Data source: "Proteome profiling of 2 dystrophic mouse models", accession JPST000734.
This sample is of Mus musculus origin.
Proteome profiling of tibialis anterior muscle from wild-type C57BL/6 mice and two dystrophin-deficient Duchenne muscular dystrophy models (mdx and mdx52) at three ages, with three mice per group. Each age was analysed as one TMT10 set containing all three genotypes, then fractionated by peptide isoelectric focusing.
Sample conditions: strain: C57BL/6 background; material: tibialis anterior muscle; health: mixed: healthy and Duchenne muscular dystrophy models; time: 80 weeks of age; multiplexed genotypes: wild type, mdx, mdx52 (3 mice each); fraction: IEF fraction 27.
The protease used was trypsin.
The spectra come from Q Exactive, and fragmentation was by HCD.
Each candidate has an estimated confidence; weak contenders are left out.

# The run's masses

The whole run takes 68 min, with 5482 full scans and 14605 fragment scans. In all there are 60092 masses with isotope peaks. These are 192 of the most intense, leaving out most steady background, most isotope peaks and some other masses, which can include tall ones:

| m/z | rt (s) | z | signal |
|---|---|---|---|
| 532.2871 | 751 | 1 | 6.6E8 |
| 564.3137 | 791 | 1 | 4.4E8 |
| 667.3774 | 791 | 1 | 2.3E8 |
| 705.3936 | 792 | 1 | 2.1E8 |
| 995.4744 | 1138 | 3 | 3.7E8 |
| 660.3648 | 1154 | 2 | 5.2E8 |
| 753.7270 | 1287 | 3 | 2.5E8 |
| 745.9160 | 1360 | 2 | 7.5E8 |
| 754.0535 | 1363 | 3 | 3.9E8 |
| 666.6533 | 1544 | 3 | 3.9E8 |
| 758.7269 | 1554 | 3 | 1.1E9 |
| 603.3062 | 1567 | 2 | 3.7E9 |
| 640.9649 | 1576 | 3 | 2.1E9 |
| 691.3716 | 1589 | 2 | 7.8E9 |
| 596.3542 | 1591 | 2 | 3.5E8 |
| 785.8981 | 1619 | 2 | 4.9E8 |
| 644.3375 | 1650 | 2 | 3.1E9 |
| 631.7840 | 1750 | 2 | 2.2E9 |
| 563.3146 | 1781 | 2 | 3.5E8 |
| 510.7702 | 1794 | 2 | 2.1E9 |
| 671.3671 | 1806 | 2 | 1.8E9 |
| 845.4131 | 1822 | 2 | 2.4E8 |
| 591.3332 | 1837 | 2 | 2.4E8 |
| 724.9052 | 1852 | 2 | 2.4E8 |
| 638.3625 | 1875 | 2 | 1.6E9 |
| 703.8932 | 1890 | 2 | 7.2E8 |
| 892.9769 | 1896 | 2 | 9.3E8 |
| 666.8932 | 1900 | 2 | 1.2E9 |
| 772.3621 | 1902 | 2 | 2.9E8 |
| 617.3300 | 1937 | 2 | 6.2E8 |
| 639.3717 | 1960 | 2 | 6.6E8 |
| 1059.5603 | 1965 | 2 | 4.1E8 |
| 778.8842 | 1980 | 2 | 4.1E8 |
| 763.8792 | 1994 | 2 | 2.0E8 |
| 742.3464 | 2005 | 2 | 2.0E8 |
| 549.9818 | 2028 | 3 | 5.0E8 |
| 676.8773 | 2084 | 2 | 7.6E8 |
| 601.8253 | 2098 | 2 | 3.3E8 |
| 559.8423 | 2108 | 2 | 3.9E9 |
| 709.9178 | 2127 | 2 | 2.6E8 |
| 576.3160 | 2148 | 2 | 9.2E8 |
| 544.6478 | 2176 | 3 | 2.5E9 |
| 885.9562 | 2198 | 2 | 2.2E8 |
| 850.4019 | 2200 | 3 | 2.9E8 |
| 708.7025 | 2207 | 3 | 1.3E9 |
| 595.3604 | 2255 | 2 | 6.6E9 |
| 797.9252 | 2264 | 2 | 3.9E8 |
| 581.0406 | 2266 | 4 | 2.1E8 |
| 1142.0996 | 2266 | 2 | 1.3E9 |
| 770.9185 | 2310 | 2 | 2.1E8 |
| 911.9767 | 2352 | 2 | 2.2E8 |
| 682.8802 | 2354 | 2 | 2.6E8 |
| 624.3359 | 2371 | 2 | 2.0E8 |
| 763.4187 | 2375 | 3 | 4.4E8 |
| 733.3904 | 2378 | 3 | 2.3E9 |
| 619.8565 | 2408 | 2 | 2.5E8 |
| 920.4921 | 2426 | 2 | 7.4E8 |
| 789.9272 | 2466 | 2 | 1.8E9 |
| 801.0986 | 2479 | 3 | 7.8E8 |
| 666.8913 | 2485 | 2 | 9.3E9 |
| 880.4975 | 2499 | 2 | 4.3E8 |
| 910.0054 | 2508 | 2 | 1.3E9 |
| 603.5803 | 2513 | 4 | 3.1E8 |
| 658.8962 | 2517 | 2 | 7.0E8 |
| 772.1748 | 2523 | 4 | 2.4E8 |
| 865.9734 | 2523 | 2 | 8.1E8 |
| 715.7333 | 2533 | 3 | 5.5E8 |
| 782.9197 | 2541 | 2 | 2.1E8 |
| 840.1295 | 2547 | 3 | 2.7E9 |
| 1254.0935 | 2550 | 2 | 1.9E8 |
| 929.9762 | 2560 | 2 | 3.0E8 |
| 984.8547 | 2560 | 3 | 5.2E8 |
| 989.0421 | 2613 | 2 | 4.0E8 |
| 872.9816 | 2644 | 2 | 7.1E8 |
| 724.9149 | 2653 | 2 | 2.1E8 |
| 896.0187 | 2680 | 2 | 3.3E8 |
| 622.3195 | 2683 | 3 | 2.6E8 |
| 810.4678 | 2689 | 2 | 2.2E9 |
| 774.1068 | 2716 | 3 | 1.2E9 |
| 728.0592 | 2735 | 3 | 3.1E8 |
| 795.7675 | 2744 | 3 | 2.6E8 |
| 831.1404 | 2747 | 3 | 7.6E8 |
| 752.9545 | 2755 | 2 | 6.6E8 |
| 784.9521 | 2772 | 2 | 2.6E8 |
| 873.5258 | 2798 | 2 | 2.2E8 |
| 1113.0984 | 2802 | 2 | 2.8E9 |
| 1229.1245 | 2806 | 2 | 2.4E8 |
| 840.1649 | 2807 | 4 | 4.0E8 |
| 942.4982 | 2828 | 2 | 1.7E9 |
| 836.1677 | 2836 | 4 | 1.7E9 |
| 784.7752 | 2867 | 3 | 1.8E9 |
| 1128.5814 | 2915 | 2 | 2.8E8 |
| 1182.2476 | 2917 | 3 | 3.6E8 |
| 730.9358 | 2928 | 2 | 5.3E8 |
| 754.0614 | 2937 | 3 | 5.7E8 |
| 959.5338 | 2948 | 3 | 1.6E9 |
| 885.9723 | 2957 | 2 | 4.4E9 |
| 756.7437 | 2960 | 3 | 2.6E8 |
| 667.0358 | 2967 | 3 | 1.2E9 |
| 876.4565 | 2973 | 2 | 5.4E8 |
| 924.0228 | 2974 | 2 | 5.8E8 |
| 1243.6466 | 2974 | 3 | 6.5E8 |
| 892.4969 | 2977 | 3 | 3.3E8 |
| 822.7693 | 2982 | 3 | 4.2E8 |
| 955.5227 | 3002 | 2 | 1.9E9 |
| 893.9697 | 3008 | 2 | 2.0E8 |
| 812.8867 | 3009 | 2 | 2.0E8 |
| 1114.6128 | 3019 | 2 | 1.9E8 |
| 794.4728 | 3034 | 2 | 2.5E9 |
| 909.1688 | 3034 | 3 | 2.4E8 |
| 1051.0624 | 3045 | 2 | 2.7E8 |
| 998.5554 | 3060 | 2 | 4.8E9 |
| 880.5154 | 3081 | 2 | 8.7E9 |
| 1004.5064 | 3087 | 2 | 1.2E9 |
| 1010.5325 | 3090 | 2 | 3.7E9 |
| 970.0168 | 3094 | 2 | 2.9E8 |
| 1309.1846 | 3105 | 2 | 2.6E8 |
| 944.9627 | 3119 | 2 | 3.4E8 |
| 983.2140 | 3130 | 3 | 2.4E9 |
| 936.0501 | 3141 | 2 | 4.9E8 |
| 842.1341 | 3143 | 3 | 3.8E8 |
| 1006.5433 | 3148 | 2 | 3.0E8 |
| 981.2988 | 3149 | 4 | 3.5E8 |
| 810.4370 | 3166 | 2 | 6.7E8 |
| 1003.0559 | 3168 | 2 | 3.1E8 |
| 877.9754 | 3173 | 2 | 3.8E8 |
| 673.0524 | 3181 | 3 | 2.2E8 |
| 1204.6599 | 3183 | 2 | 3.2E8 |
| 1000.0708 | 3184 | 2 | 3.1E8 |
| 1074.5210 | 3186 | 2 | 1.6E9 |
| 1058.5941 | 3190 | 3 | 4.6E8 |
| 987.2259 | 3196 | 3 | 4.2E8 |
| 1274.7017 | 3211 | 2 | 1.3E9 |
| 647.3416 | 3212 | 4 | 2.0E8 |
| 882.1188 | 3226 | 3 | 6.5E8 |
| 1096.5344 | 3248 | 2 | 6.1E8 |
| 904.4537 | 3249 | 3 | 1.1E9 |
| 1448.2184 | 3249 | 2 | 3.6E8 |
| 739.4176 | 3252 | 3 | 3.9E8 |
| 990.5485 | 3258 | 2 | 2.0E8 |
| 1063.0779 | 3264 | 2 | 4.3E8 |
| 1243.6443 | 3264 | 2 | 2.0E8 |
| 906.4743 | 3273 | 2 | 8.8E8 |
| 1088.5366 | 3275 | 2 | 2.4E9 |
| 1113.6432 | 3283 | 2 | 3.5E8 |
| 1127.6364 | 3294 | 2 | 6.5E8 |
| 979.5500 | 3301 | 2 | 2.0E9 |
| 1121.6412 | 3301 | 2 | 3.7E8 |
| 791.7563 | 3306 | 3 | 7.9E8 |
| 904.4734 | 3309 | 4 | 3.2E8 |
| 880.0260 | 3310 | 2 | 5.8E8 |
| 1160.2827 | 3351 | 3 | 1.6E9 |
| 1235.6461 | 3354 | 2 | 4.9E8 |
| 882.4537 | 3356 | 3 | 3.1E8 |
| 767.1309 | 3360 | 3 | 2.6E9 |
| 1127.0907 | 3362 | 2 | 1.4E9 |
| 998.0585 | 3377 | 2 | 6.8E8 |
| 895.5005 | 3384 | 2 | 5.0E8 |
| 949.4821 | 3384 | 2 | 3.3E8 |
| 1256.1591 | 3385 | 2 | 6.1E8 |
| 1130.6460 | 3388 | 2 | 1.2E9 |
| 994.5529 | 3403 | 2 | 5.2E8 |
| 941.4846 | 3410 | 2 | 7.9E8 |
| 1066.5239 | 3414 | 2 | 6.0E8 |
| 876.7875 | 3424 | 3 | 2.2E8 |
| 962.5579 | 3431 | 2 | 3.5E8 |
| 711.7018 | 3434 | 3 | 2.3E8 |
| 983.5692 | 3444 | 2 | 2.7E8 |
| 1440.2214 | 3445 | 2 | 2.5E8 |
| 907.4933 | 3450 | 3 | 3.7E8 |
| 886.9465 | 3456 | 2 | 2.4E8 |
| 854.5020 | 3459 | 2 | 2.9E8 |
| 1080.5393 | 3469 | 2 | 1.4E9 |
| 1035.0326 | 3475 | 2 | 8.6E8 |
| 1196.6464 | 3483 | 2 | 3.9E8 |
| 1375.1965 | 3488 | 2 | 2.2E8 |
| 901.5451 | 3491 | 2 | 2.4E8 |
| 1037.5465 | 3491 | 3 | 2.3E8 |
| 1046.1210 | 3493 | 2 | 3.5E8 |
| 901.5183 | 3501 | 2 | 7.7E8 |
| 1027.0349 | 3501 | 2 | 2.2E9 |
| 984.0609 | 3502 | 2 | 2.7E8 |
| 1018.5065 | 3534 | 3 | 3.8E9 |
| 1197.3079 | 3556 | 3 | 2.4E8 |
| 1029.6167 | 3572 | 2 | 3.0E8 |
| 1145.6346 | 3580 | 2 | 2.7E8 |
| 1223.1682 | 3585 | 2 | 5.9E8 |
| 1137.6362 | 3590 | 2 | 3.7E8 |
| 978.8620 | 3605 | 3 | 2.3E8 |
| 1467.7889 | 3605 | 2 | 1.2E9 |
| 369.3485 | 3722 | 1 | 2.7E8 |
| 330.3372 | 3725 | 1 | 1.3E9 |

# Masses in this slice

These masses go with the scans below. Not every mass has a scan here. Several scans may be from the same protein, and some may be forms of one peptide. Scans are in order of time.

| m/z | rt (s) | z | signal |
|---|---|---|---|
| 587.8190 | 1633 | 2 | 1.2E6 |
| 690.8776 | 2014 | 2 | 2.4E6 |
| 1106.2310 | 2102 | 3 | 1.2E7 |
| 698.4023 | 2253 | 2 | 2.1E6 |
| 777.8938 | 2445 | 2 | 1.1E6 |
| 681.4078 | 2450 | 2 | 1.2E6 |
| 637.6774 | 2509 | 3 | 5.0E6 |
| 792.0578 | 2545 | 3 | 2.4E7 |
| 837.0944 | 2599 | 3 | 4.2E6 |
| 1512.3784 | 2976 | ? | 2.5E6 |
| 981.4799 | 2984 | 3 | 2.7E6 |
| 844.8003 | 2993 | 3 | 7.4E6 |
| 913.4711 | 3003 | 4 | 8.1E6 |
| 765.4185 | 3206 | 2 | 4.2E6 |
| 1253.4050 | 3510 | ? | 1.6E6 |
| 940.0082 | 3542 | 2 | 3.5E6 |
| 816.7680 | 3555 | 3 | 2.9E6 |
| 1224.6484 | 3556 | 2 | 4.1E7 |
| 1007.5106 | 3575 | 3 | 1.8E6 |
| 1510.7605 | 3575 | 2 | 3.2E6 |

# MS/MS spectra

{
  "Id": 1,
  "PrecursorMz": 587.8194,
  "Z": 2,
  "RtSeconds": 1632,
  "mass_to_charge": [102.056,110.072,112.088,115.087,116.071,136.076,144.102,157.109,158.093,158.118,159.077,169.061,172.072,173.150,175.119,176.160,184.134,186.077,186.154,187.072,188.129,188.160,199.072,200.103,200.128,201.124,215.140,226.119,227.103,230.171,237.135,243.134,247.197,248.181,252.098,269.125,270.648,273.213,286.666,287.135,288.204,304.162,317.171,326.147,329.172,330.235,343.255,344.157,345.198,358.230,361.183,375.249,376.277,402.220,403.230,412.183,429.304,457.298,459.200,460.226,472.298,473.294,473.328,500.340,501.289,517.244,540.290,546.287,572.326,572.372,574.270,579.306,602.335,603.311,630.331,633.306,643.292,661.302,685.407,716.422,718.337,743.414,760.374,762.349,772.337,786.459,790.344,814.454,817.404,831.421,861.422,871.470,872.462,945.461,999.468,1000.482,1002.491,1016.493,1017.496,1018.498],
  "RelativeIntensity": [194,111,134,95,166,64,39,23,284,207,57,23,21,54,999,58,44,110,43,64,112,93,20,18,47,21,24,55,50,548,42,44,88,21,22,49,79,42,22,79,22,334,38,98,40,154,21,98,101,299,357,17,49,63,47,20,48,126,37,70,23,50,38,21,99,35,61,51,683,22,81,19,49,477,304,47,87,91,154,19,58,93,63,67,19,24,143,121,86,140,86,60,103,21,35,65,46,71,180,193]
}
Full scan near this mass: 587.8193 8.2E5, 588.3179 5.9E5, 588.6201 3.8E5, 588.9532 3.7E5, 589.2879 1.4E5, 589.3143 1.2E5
Suggested sequence: [TMT6plex]-QVDLEGER [confident]
Peak identities:
102.056 Imm-E
112.088 Imm-R-NH3
157.109 y1-H2O
158.093 y1-NH3
159.077 int. EG-CO
169.061 int. EG-H2O
175.119 y1
187.072 int. EG
215.140 int. LE-CO
230.171 tag ion
243.134 int. LE
287.135 y2-NH3
304.162 y2
330.235 a1
344.157 y3-NH3
358.230 b1
361.183 y3
429.304 a2
457.298 b2
572.326 b3
579.306 precursor-NH3++
603.311 y5
685.407 b4
718.337 y6
786.459 a5
814.454 b5
817.404 y7
871.470 b6
Another precursor seems to contribute: [TMT6plex]-DGVEIEER (2+), giving b2 402.220, b3 501.289, y4 546.287, b4 630.331, b5 743.414, y7 831.421, b6 872.462

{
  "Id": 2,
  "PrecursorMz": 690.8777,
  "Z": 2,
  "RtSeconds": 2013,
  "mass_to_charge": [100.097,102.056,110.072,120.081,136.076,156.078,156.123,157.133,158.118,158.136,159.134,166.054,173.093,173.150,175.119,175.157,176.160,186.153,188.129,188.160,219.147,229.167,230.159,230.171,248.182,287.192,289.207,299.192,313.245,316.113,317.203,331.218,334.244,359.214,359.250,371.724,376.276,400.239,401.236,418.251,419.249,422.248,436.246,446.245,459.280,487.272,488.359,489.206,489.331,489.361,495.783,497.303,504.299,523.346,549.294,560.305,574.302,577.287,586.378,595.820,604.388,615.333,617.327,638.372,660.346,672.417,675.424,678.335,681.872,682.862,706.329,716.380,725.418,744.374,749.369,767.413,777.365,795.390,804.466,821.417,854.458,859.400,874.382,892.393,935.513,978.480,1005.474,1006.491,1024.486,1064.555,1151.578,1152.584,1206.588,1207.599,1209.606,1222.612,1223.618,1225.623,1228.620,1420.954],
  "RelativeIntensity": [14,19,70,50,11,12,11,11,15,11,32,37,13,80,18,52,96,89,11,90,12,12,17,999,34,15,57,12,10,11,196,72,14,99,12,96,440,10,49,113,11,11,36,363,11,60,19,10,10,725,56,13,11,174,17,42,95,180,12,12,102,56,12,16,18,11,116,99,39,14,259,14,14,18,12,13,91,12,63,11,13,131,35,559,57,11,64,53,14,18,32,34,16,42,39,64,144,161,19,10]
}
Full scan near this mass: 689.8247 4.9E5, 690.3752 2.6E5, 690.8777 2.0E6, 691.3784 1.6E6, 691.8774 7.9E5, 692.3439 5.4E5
Suggested sequence: [TMT6plex]-SEMEADIK[TMT6plex] [confident]
Peak identities:
102.056 Imm-E
230.171 tag ion
289.207 a1
316.113 int. EAD
317.203 b1
359.250 y1-NH3
376.276 y1
418.251 a2
446.245 b2
489.361 y2
549.294 a3
577.287 b3
586.378 y3-H2O
604.388 y3
675.424 y4
678.335 a4
681.872 precursor-H2O++
706.329 b4
749.369 a5
777.365 b5
804.466 y5
874.382 b6-H2O
892.393 b6
935.513 y6
1005.474 b7
1064.555 y7

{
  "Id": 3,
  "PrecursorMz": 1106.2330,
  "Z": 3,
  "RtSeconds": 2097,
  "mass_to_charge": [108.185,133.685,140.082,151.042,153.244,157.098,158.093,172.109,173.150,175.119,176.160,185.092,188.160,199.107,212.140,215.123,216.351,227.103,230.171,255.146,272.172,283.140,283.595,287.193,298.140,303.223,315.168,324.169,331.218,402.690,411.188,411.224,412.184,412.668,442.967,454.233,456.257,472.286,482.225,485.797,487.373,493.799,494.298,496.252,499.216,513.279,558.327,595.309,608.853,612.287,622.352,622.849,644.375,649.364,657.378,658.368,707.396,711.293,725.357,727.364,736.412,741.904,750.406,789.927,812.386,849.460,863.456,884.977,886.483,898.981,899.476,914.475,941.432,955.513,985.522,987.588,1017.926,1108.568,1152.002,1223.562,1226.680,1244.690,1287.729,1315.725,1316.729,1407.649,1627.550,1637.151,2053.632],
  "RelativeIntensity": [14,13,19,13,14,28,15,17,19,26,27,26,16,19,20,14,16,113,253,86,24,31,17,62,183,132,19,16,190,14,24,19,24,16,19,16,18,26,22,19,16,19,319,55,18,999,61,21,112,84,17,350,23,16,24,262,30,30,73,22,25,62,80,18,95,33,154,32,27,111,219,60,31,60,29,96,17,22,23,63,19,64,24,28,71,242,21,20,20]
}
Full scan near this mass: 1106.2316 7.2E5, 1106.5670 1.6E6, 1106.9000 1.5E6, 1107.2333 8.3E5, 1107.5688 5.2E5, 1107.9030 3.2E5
Suggested sequence: [TMT6plex]-TPSK[TMT6plex]DQEAPSPEALPSPGQESPDGPSPR [confident]
Peak identities:
157.098 int. PS-CO
158.093 y1-NH3
175.119 y1
185.092 int. PS
199.107 int. PE-CO
227.103 int. PE
230.171 tag ion
255.146 y2-NH3
272.172 y2
283.140 int. PGQ
298.140 int. EAP
303.223 a1
331.218 b1
411.188 int. PSPE
411.224 int. PEAL
412.184 int. PGQE
456.257 y4
482.225 int. PSPEA
494.298 b5++
496.252 y5-NH3
499.216 int. PGQES
513.279 y5
558.327 b6++
595.309 int. PSPEAL
612.287 y12++
622.849 b7++
649.364 b8-H2O++
657.378 int. PSK[TMT6plex]D
658.368 b8++
725.357 y7
750.406 b10++
789.927 b11-H2O++
812.386 y8
863.456 b12++
898.981 b13++
899.476 b13++ isotope
914.475 int. PSK[TMT6plex]DQE
941.432 y9
955.513 b14++
987.588 b5
1223.562 y12
1226.680 b7-H2O
1244.690 b7
1287.729 a8
1315.725 b8
1407.649 y14

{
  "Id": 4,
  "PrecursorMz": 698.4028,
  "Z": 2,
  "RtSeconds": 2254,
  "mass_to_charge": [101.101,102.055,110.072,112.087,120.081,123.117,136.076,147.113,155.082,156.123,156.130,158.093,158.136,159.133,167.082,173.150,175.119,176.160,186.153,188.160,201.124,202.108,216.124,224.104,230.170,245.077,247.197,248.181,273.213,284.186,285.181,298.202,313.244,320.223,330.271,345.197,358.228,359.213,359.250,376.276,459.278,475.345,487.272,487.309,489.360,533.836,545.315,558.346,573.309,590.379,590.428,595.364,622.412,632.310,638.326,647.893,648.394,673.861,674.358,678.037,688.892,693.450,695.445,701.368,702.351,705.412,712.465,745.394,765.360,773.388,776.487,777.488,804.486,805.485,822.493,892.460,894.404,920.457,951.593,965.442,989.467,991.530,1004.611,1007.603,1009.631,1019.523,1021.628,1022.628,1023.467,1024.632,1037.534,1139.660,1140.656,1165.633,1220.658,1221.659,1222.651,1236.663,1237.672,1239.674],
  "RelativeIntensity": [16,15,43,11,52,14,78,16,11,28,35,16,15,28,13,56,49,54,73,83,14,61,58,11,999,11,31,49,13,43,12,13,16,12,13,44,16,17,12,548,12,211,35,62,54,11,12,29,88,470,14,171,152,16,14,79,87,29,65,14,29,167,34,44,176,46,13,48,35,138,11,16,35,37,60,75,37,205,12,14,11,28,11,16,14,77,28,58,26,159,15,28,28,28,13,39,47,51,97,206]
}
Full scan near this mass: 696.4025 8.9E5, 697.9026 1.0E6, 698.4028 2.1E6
Suggested sequence: [TMT6plex]-DK[Succinyl]EAFVK[TMT6plex] at M+1 [probable]
Peak identities:
102.055 Imm-E
120.081 Imm-F
230.170 tag ion
345.197 b1
359.250 y1-NH3
376.276 y1
475.345 y2
545.315 a2
573.309 b2
622.412 y3
674.358 a3
688.892 precursor-H2O++
693.450 y4
702.351 b3
745.394 a4
773.388 b4
804.486 y5-H2O
805.485 y5-H2O isotope
822.493 y5
892.460 a5
920.457 b5
991.530 a6
1019.523 b6

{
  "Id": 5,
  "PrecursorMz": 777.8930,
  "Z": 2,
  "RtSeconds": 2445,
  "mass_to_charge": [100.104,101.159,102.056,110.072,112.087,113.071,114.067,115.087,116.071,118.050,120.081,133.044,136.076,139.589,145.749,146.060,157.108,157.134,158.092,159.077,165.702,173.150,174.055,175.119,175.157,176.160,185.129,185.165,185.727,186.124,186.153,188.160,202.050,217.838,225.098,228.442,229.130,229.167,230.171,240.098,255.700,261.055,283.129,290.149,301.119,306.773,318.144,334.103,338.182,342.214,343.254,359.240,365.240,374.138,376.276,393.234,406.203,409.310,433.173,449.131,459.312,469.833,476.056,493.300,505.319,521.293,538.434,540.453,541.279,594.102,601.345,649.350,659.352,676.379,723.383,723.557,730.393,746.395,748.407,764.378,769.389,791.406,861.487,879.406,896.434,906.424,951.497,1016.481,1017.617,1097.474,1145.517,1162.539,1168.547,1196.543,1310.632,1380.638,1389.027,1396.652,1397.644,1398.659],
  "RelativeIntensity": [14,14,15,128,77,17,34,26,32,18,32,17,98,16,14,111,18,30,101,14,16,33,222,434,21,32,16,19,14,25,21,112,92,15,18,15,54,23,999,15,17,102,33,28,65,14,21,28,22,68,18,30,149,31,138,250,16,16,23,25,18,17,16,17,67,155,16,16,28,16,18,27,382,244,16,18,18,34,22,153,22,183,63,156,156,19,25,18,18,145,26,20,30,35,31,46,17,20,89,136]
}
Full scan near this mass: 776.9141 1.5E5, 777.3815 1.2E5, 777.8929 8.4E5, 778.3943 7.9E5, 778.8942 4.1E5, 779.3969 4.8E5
Suggested sequence: [TMT6plex]-YQQDDW[Dioxidation]VLAR [probable]
Peak identities:
112.087 Imm-R-NH3
136.076 Imm-Y
157.108 y1-H2O
157.134 int. LA-CO
158.092 y1-NH3
175.119 y1
185.129 int. LA
229.130 y2-NH3
230.171 tag ion
290.149 int. W[Dioxidation]V-CO
318.144 int. W[Dioxidation]V
334.103 int. DW[Dioxidation]
342.214 y3-NH3
359.240 y3
365.240 a1
393.234 b1
433.173 int. DW[Dioxidation]V
449.131 int. DDW[Dioxidation]
493.300 a2
521.293 b2
649.350 b3
659.352 y5-NH3
676.379 y5
764.378 b4
791.406 y6
879.406 b5
906.424 y7
1016.481 y8-H2O
1097.474 b6
1145.517 y9-NH3
1162.539 y9
1168.547 a7
1196.543 b7

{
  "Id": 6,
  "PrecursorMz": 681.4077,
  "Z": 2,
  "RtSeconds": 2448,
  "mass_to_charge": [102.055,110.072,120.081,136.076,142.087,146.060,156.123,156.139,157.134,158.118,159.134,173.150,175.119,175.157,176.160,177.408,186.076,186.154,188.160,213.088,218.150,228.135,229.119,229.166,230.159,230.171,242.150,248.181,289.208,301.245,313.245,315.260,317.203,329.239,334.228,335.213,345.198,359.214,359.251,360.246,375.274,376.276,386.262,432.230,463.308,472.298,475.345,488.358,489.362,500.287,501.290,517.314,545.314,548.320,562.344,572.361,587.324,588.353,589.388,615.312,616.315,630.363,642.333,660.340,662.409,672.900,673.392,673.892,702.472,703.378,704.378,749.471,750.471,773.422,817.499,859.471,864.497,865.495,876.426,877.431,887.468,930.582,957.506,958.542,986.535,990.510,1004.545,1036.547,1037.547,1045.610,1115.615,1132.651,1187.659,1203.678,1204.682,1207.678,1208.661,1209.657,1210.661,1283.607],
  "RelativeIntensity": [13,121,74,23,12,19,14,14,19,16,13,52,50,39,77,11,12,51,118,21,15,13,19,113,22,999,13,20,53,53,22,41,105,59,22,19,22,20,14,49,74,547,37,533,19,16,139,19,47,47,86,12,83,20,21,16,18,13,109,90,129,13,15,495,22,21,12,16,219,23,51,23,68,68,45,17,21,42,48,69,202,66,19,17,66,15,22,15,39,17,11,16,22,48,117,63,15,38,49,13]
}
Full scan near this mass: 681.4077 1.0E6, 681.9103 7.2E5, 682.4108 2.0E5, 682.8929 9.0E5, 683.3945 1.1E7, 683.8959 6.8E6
Suggested sequence: [TMT6plex]-DSLDINVK[TMT6plex] [confident]
Peak identities:
228.135 int. IN
229.119 int. LD
230.171 tag ion
317.203 a1
345.198 b1
359.251 y1-NH3
376.276 y1
432.230 b2
475.345 y2
517.314 a3
545.314 b3
572.361 y3-NH3
589.388 y3
642.333 b4-H2O
660.340 b4
672.900 precursor-NH3++
702.472 y4
773.422 b5
817.499 y5
859.471 a6
887.468 b6
930.582 y6
958.542 a7
986.535 b7

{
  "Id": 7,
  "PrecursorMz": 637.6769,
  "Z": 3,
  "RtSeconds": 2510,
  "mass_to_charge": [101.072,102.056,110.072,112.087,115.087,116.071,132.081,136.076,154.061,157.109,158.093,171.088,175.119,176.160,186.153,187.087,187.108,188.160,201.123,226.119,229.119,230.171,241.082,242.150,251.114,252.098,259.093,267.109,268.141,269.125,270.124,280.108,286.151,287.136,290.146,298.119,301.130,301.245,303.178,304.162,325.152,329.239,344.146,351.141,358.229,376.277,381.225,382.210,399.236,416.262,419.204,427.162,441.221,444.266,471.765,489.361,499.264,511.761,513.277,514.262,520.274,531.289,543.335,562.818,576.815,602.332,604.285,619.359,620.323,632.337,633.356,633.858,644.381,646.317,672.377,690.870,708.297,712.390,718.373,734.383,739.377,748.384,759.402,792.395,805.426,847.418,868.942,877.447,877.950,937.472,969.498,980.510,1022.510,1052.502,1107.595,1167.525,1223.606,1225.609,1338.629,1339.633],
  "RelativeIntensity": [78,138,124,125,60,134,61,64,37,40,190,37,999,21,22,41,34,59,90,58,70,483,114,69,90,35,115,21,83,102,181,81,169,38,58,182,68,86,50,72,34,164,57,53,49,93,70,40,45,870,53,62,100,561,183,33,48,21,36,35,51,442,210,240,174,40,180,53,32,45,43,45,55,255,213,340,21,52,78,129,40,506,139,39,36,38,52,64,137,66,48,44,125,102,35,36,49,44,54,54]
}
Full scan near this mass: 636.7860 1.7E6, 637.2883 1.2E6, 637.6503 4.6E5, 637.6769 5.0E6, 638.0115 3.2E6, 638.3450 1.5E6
Suggested sequence: [TMT6plex]-VDVERD[Dehydrated]NLIDDLQR [probable]
Peak identities:
101.072 Imm-Q
102.056 Imm-E
112.087 Imm-R-NH3
157.109 y1-H2O
158.093 y1-NH3
175.119 y1
201.123 int. VE-CO
229.119 int. VE
230.171 tag ion
242.150 int. LQ
286.151 y2-NH3
301.245 a1
303.178 y2
325.152 int. D[Dehydrated]NL
329.239 b1
344.146 int. DVE
399.236 y3-NH3
416.262 y3
444.266 b2
511.761 b7-NH3++
513.277 y4-H2O
514.262 y4-NH3
520.274 b7++
531.289 y4
543.335 b3
576.815 b8++
620.323 y10++
633.356 b9++
633.858 b9++ isotope
644.381 a4
646.317 y5
672.377 b4
690.870 b10++
734.383 y12++
739.377 b11-H2O++
748.384 b11++
759.402 y6
969.498 y8-NH3
1022.510 b7-NH3

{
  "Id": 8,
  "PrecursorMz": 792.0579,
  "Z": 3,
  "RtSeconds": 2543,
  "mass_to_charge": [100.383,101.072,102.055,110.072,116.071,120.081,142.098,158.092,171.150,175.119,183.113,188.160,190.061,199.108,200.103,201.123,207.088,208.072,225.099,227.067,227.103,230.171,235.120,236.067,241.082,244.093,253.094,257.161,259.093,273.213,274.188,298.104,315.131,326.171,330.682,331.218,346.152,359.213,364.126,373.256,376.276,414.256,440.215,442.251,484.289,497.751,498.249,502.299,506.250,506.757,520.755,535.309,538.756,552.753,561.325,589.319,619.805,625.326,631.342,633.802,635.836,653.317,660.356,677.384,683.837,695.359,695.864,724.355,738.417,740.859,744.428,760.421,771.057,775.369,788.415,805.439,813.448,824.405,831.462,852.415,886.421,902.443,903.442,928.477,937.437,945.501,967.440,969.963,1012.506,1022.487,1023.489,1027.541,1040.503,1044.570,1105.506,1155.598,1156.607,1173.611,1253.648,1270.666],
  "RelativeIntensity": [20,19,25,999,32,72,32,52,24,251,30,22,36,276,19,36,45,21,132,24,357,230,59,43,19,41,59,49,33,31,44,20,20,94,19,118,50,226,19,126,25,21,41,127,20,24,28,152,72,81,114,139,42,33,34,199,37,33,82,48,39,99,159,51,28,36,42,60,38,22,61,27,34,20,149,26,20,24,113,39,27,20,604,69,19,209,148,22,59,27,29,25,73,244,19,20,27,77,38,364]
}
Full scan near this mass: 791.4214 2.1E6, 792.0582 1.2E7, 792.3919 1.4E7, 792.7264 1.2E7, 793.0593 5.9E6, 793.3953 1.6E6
Suggested sequence: [TMT6plex]-EM[Oxidation]FAQDHPEVNSLEEVVR [confident]
Peak identities:
101.072 Imm-Q
102.055 Imm-E
110.072 Imm-H
120.081 Imm-F
158.092 y1-NH3
175.119 y1
183.113 int. SL-H2O
199.108 int. PE-CO
200.103 int. AQ
201.123 int. SL
225.099 int. DH-CO
227.103 int. PE
230.171 tag ion
235.120 int. HP
241.082 int. EE-H2O
244.093 int. QD
253.094 int. DH
257.161 y2-NH3
259.093 int. EE
274.188 y2
315.131 int. AQD
326.171 int. PEV
331.218 a1
359.213 b1
373.256 y3
440.215 int. PEVN
442.251 b2-CH4SO
484.289 y4-H2O
502.299 y4
506.250 b2
552.753 b7++
589.319 b3-CH4SO
625.326 a3
631.342 y5
635.836 y11++
653.317 b3
660.356 b4-CH4SO
695.359 y12-H2O++
695.864 y12-H2O++ isotope
724.355 b4
744.428 y6
788.415 b5-CH4SO
813.448 y7-H2O
831.462 y7
852.415 b5
903.442 b6-CH4SO
928.477 y8-NH3
945.501 y8
967.440 b6
1027.541 y9-NH3
1040.503 b7-CH4SO
1044.570 y9
1155.598 y10-H2O
1156.607 y10-H2O isotope
1173.611 y10
1253.648 y11-NH3
1270.666 y11

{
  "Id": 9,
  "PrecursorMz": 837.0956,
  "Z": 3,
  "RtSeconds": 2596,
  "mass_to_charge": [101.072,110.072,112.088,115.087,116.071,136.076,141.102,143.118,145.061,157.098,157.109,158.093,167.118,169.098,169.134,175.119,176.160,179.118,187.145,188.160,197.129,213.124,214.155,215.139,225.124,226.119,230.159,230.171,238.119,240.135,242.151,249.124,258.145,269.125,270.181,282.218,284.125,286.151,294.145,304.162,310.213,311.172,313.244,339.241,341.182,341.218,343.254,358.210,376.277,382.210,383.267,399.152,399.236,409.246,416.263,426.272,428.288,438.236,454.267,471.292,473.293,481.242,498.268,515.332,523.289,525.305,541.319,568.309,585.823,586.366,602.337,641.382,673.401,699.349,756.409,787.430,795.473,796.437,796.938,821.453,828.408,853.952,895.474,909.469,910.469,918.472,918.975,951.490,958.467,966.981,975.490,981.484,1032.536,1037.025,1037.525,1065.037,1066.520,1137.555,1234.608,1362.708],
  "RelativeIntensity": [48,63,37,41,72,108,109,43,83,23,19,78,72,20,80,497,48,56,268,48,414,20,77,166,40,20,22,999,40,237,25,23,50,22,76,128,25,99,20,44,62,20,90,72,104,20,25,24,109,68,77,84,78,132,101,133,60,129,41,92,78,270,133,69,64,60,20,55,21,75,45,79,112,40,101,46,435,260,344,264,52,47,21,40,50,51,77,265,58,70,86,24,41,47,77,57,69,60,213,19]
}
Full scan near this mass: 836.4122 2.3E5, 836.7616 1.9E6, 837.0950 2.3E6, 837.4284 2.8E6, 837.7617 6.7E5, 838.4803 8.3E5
Suggested sequence: [TMT6plex]-TLMLNEDK[Succinyl]PADDYSAVLQR at M+1 [probable]
Peak identities:
101.072 Imm-Q
112.088 Imm-R-NH3
136.076 Imm-Y
157.109 y1-H2O
158.093 y1-NH3
175.119 y1
230.171 tag ion
286.151 y2-NH3
399.236 y3-NH3
416.263 y3
515.332 y4
586.366 y5
673.401 y6
951.490 y8
1066.520 y9
1137.555 y10
1234.608 y11

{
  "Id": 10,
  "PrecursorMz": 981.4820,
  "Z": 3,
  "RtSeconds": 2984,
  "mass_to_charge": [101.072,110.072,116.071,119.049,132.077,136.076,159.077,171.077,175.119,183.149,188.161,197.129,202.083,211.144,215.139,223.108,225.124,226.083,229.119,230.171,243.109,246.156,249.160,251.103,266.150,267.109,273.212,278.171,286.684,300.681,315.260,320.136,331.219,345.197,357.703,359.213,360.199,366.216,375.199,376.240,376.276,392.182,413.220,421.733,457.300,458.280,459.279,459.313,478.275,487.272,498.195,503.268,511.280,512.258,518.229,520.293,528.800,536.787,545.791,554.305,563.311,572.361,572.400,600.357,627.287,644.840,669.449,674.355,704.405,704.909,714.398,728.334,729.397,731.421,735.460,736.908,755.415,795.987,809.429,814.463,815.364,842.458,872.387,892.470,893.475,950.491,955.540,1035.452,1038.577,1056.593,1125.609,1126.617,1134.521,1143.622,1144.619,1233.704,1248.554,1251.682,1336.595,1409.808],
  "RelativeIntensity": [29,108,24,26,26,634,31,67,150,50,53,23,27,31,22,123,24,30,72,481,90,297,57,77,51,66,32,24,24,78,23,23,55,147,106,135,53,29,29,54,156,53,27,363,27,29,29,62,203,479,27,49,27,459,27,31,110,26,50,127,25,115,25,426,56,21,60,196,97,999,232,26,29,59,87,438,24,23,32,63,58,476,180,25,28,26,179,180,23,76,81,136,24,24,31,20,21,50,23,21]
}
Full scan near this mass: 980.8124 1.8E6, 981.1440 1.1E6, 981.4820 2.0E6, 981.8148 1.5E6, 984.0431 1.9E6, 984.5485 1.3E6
Suggested sequence: [TMT6plex]-EQINQLTSYIDASNVYGSTDHEAR at M+2 [confident]
Peak identities:
101.072 Imm-Q
110.072 Imm-H
136.076 Imm-Y
159.077 int. AS
175.119 y1
197.129 int. LT-H2O
202.083 int. SN
215.139 int. LT
223.108 int. SY-CO
229.119 int. ID
230.171 tag ion
243.109 int. NQ
246.156 y2
251.103 int. SY
267.109 int. HE
331.219 a1
359.213 b1
375.199 y3
392.182 int. YID
459.279 a2
487.272 b2
512.258 y4
518.229 y9++
572.361 a3
600.357 b3
627.287 y5
714.398 b4
728.334 y6
814.463 a5
815.364 y7
842.458 b5
872.387 y8
955.540 b6
1035.452 y9
1038.577 b7-H2O
1056.593 b7
1125.609 b8-H2O
1126.617 b8-H2O isotope
1134.521 y10
1143.622 b8
1144.619 b8 isotope
1248.554 y11

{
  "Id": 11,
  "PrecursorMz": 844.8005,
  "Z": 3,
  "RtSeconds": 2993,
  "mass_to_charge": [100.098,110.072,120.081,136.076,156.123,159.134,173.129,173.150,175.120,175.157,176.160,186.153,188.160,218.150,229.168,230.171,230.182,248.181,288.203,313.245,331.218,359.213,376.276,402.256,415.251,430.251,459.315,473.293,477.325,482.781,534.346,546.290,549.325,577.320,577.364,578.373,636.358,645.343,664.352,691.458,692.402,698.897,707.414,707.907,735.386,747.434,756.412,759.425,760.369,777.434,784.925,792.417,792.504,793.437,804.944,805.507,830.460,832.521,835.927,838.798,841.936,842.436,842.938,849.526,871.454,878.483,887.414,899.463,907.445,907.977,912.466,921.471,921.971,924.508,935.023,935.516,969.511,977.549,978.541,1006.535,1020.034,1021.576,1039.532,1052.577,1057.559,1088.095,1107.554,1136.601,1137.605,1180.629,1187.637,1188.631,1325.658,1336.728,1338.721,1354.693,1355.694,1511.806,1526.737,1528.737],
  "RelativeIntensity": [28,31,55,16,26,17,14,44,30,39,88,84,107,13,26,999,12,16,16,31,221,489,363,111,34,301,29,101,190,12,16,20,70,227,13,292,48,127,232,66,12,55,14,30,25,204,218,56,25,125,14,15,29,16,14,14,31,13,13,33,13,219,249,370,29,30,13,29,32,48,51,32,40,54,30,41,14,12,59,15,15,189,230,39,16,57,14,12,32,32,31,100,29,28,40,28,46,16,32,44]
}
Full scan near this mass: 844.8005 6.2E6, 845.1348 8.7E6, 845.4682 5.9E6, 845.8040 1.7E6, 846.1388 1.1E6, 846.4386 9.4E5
Suggested sequence: [TMT6plex]-EAFSLFDK[TMT6plex]DGDGTITTK[TMT6plex] [confident]
Peak identities:
120.081 Imm-F
230.171 tag ion
331.218 a1
359.213 b1
376.276 y1
402.256 a2
430.251 b2
459.315 y2-H2O
473.293 int. DK[TMT6plex]
477.325 y2
482.781 y7++
549.325 a3
577.320 b3
578.373 y3
636.358 a4
645.343 int. DK[TMT6plex]DG
664.352 b4
691.458 y4
698.897 b8++
735.386 int. FDK[TMT6plex]D
747.434 y10++
756.412 b9++
759.425 b5-H2O
777.434 b5
784.925 b10++
792.504 y5
804.944 y11++
838.798 precursor-H2O+++
842.436 b11++
842.938 b11++ isotope
849.526 y6
878.483 y12++
912.466 b13-H2O++
921.471 b13++
921.971 b13++ isotope
924.508 b6
935.023 y13++
935.516 y13++ isotope
978.541 y14++
1021.576 y8
1039.532 b7
1136.601 y9
1511.806 b9

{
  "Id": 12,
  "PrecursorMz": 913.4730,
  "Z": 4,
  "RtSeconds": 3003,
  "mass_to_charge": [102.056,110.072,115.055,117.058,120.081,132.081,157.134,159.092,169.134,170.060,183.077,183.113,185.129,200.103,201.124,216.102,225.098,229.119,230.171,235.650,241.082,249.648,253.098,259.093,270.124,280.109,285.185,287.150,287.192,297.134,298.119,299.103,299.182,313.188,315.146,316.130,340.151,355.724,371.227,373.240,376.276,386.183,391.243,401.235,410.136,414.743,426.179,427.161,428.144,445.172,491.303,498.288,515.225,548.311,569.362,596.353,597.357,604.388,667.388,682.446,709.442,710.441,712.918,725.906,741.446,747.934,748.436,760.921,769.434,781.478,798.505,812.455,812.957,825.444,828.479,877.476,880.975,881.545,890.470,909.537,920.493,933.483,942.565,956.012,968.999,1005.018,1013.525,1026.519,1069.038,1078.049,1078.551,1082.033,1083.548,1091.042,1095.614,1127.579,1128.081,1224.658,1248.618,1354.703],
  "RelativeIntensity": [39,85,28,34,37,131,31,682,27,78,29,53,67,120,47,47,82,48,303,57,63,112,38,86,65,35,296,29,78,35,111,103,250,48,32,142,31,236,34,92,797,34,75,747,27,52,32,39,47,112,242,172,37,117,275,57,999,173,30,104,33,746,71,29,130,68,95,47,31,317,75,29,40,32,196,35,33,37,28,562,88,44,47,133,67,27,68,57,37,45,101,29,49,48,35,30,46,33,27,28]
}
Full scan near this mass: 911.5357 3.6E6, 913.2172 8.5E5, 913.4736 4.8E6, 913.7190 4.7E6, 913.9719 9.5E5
Suggested sequence: [TMT6plex]-GNPVIAQWEEVEDASEEAPLRDRSHIDK[TMT6plex] at M+2 [confident]
Peak identities:
102.056 Imm-E
110.072 Imm-H
157.134 int. IA-CO
159.092 Imm-W
185.129 int. IA
200.103 int. AQ
201.124 int. EV-CO
225.098 int. SH
229.119 int. EV
230.171 tag ion
241.082 int. EE-H2O
259.093 int. EE
287.150 int. QW-CO
287.192 b1
298.119 int. WE-H2O
313.188 int. IAQ
315.146 int. QW
316.130 int. WE
371.227 y4++
373.240 a2
376.276 y1
386.183 int. AQW
401.235 b2
414.743 y5++
427.161 int. WEE-H2O
445.172 int. WEE
491.303 y2
498.288 b3
515.225 int. AQWE
569.362 a4
597.357 b4
604.388 y3
682.446 a5
710.441 b5
741.446 y4
781.478 b6
828.479 y5
881.545 a7
909.537 b7
1083.548 y26+++
1095.614 b8
1224.658 b9

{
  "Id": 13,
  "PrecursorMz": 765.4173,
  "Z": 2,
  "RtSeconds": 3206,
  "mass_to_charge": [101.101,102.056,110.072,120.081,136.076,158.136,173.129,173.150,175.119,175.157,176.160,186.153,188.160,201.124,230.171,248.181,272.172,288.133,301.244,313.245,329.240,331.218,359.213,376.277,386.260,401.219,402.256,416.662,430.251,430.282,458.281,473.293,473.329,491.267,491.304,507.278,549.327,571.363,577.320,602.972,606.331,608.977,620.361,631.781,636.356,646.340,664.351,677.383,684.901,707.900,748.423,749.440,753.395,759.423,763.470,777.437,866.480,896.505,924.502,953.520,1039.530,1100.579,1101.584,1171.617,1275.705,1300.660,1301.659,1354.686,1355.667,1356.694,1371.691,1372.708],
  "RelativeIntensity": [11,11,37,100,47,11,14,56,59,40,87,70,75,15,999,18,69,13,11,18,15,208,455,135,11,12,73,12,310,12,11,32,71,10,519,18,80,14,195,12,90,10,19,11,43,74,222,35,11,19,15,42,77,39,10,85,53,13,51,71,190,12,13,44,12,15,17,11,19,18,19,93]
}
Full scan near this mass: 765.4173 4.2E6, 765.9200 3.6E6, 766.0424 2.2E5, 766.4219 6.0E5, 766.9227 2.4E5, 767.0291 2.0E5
Compared with scan 11, this peptide measures about 1002.56 Da lighter. The peaks in common include that scan's b1, b2, b3, b4, b5, b6 and b7.
Suggested sequence: [TMT6plex]-EAFSLFDK[TMT6plex]D [confident]
Peak identities:
102.056 Imm-E
120.081 Imm-F
173.129 int. SL-CO
201.124 int. SL
230.171 tag ion
331.218 a1
359.213 b1
402.256 a2
430.251 b2
473.293 y2-H2O
491.304 y2
549.327 a3
577.320 b3
606.331 y3
620.361 int. FDK[TMT6plex]
636.356 a4
646.340 b4-H2O
664.351 b4
749.440 a5
753.395 y4
759.423 b5-H2O
777.437 b5
866.480 y5
896.505 a6
924.502 b6
953.520 y6
1039.530 b7
1100.579 y7
1101.584 y7 isotope
1171.617 y8

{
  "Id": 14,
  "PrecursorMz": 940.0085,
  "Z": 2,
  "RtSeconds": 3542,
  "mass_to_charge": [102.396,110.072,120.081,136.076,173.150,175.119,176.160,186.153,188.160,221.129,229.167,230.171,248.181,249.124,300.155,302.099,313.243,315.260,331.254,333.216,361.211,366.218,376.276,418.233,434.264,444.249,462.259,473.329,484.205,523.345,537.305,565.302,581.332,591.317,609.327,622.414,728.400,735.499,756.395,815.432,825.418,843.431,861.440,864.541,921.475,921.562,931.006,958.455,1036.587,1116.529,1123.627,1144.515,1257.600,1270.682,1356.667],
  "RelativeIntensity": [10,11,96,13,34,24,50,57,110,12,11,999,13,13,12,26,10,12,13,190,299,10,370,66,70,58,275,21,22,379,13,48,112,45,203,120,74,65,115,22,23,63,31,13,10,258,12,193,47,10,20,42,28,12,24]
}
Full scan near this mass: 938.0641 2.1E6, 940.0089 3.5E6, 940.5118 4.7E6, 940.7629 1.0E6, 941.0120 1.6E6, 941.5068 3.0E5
Suggested sequence: [TMT6plex]-MTFFSDGELVFK[TMT6plex] [confident]
Peak identities:
120.081 Imm-F
221.129 int. TF-CO
230.171 tag ion
249.124 int. TF
300.155 int. GEL
302.099 int. DGE
333.216 a1
361.211 b1
376.276 y1
434.264 a2
444.249 b2-H2O
462.259 b2
523.345 y2
581.332 a3
591.317 b3-H2O
609.327 b3
622.414 y3
728.400 a4
735.499 y4
756.395 b4
815.432 a5
825.418 b5-H2O
843.431 b5
864.541 y5
921.562 y6
931.006 precursor-H2O++
958.455 b6
1036.587 y7
1116.529 a8
1123.627 y8
1144.515 b8
1257.600 b9
1270.682 y9
1356.667 b10

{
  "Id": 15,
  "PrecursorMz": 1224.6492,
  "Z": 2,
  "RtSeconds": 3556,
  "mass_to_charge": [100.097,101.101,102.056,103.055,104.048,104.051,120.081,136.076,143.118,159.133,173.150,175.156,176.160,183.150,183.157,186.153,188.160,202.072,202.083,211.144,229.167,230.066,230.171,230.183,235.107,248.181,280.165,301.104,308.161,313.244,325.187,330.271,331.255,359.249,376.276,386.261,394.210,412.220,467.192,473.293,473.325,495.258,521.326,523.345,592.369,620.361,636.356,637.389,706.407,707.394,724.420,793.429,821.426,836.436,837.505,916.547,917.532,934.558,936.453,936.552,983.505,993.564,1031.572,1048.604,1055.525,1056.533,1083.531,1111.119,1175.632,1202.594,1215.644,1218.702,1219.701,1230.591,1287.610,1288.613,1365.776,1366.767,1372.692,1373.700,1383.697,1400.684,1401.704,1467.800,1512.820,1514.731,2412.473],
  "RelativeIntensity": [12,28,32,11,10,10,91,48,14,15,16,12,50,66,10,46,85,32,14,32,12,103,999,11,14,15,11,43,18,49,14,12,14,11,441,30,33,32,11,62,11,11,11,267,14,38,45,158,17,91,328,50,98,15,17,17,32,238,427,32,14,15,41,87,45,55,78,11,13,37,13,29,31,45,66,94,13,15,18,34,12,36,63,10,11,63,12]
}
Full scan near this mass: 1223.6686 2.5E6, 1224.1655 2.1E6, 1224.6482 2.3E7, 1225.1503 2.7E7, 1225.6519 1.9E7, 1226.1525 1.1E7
Suggested sequence: [TMT6plex]-EAYK[Succinyl]DFFGINPISNFK[TMT6plex] [probable]
Peak identities:
102.056 Imm-E
120.081 Imm-F
136.076 Imm-Y
183.150 int. PI-CO
202.083 int. SN
211.144 int. PI
230.171 tag ion
235.107 int. AY
325.187 int. INP
359.249 y1-NH3
376.276 y1
412.220 int. NPIS
467.192 int. DFFG
523.345 y2
620.361 y3-NH3
637.389 y3
706.407 y4-H2O
707.394 y4-NH3
724.420 y4
793.429 a4
821.426 b4
837.505 y5
916.547 y6-H2O
917.532 y6-NH3
934.558 y6
936.453 b5
1031.572 y7-NH3
1048.604 y7
1055.525 a6
1056.533 a6 isotope
1083.531 b6
1202.594 a7
1215.644 precursor-H2O++
1218.702 y9
1219.701 y9 isotope
1230.591 b7
1287.610 b8
1288.613 b8 isotope
1365.776 y10
1372.692 a9
1400.684 b9
1514.731 b10

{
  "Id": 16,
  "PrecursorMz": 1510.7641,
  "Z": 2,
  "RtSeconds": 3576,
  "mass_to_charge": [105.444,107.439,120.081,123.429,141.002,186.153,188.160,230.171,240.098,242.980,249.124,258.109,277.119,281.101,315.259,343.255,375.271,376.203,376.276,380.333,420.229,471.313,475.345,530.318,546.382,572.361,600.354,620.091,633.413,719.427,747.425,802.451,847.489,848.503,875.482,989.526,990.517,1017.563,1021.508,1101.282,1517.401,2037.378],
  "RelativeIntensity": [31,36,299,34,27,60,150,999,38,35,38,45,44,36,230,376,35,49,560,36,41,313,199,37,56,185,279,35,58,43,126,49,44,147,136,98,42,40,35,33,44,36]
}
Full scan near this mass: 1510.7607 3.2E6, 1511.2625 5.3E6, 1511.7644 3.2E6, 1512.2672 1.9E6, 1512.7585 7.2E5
Suggested sequence: [TMT6plex]-LQEFQNFEQTFEEC[Carbamidomethyl]ISQSAVK[TMT6plex] [confident]
Peak identities:
120.081 Imm-F
230.171 tag ion
240.098 int. QE-H2O
249.124 int. TF
258.109 int. QE
277.119 int. EF
315.259 a1
343.255 b1
376.276 y1
471.313 b2
475.345 y2
546.382 y3
572.361 a3
600.354 b3
633.413 y4
719.427 a4
747.425 b4
847.489 a5
848.503 y6
875.482 b5
989.526 b6

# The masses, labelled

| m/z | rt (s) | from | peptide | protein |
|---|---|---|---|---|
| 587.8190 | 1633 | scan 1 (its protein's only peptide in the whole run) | [TMT6plex]-QVDLEGER | Ppl (rests on one peptide) |
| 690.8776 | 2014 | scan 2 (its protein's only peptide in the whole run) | [TMT6plex]-SEMEADIK[TMT6plex] | Pals2 (rests on one peptide) |
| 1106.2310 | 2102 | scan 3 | [TMT6plex]-TPSK[TMT6plex]DQEAPSPEALPSPGQESPDGPSPR | Speg |
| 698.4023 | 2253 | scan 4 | [TMT6plex]-DK[Succinyl]EAFVK[TMT6plex] at M+1 | Me3 |
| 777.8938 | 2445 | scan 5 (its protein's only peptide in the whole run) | [TMT6plex]-YQQDDW[Dioxidation]VLAR | Irgm2 (rests on one peptide) |
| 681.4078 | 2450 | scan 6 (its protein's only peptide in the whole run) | [TMT6plex]-DSLDINVK[TMT6plex] | Sh3gl3 (rests on one peptide) |
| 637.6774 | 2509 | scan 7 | [TMT6plex]-VDVERD[Dehydrated]NLIDDLQR | Des |
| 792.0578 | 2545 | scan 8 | [TMT6plex]-EM[Oxidation]FAQDHPEVNSLEEVVR | Me3 |
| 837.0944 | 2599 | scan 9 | [TMT6plex]-TLMLNEDK[Succinyl]PADDYSAVLQR at M+1 | Srl |
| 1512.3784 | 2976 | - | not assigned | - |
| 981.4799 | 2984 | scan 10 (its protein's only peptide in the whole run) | [TMT6plex]-EQINQLTSYIDASNVYGSTDHEAR at M+2 | Pxdn (rests on one peptide) |
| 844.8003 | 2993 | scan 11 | [TMT6plex]-EAFSLFDK[TMT6plex]DGDGTITTK[TMT6plex] | Calm1 |
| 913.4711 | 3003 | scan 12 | [TMT6plex]-GNPVIAQWEEVEDASEEAPLRDRSHIDK[TMT6plex] at M+2 | a variant or close relative of Srl |
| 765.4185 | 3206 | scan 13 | [TMT6plex]-EAFSLFDK[TMT6plex]D | Calm1 (or a close relative) |
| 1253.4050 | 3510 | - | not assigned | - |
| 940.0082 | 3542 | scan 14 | [TMT6plex]-MTFFSDGELVFK[TMT6plex] | Srl |
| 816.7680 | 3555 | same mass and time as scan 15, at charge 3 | [TMT6plex]-EAYK[Succinyl]DFFGINPISNFK[TMT6plex] | Srl |
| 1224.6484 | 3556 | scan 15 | [TMT6plex]-EAYK[Succinyl]DFFGINPISNFK[TMT6plex] | Srl |
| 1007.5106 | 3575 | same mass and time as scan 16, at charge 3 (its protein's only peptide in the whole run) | [TMT6plex]-LQEFQNFEQTFEEC[Carbamidomethyl]ISQSAVK[TMT6plex] | Mfn1 (rests on one peptide) |
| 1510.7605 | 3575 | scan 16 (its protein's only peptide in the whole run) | [TMT6plex]-LQEFQNFEQTFEEC[Carbamidomethyl]ISQSAVK[TMT6plex] | Mfn1 (rests on one peptide) |

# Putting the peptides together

- Scans 4 and 8: 2 peptides of NADP-dependent malic enzyme, mitochondrial (Me3, Q8BMF3). These scans cover residues 387-404 and 570-576 of its 604 residues.
- Scans 9, 12, 14 and 15: 4 peptides of Sarcalumenin (Srl, Q7TQ48) or of its close relatives.
- Scans 11 and 13: 2 peptides of Calmodulin-1 (Calm1, P0DP26). These scans cover residues 15-31 of its 149 residues. 1 of the peptides could also come from a close relative.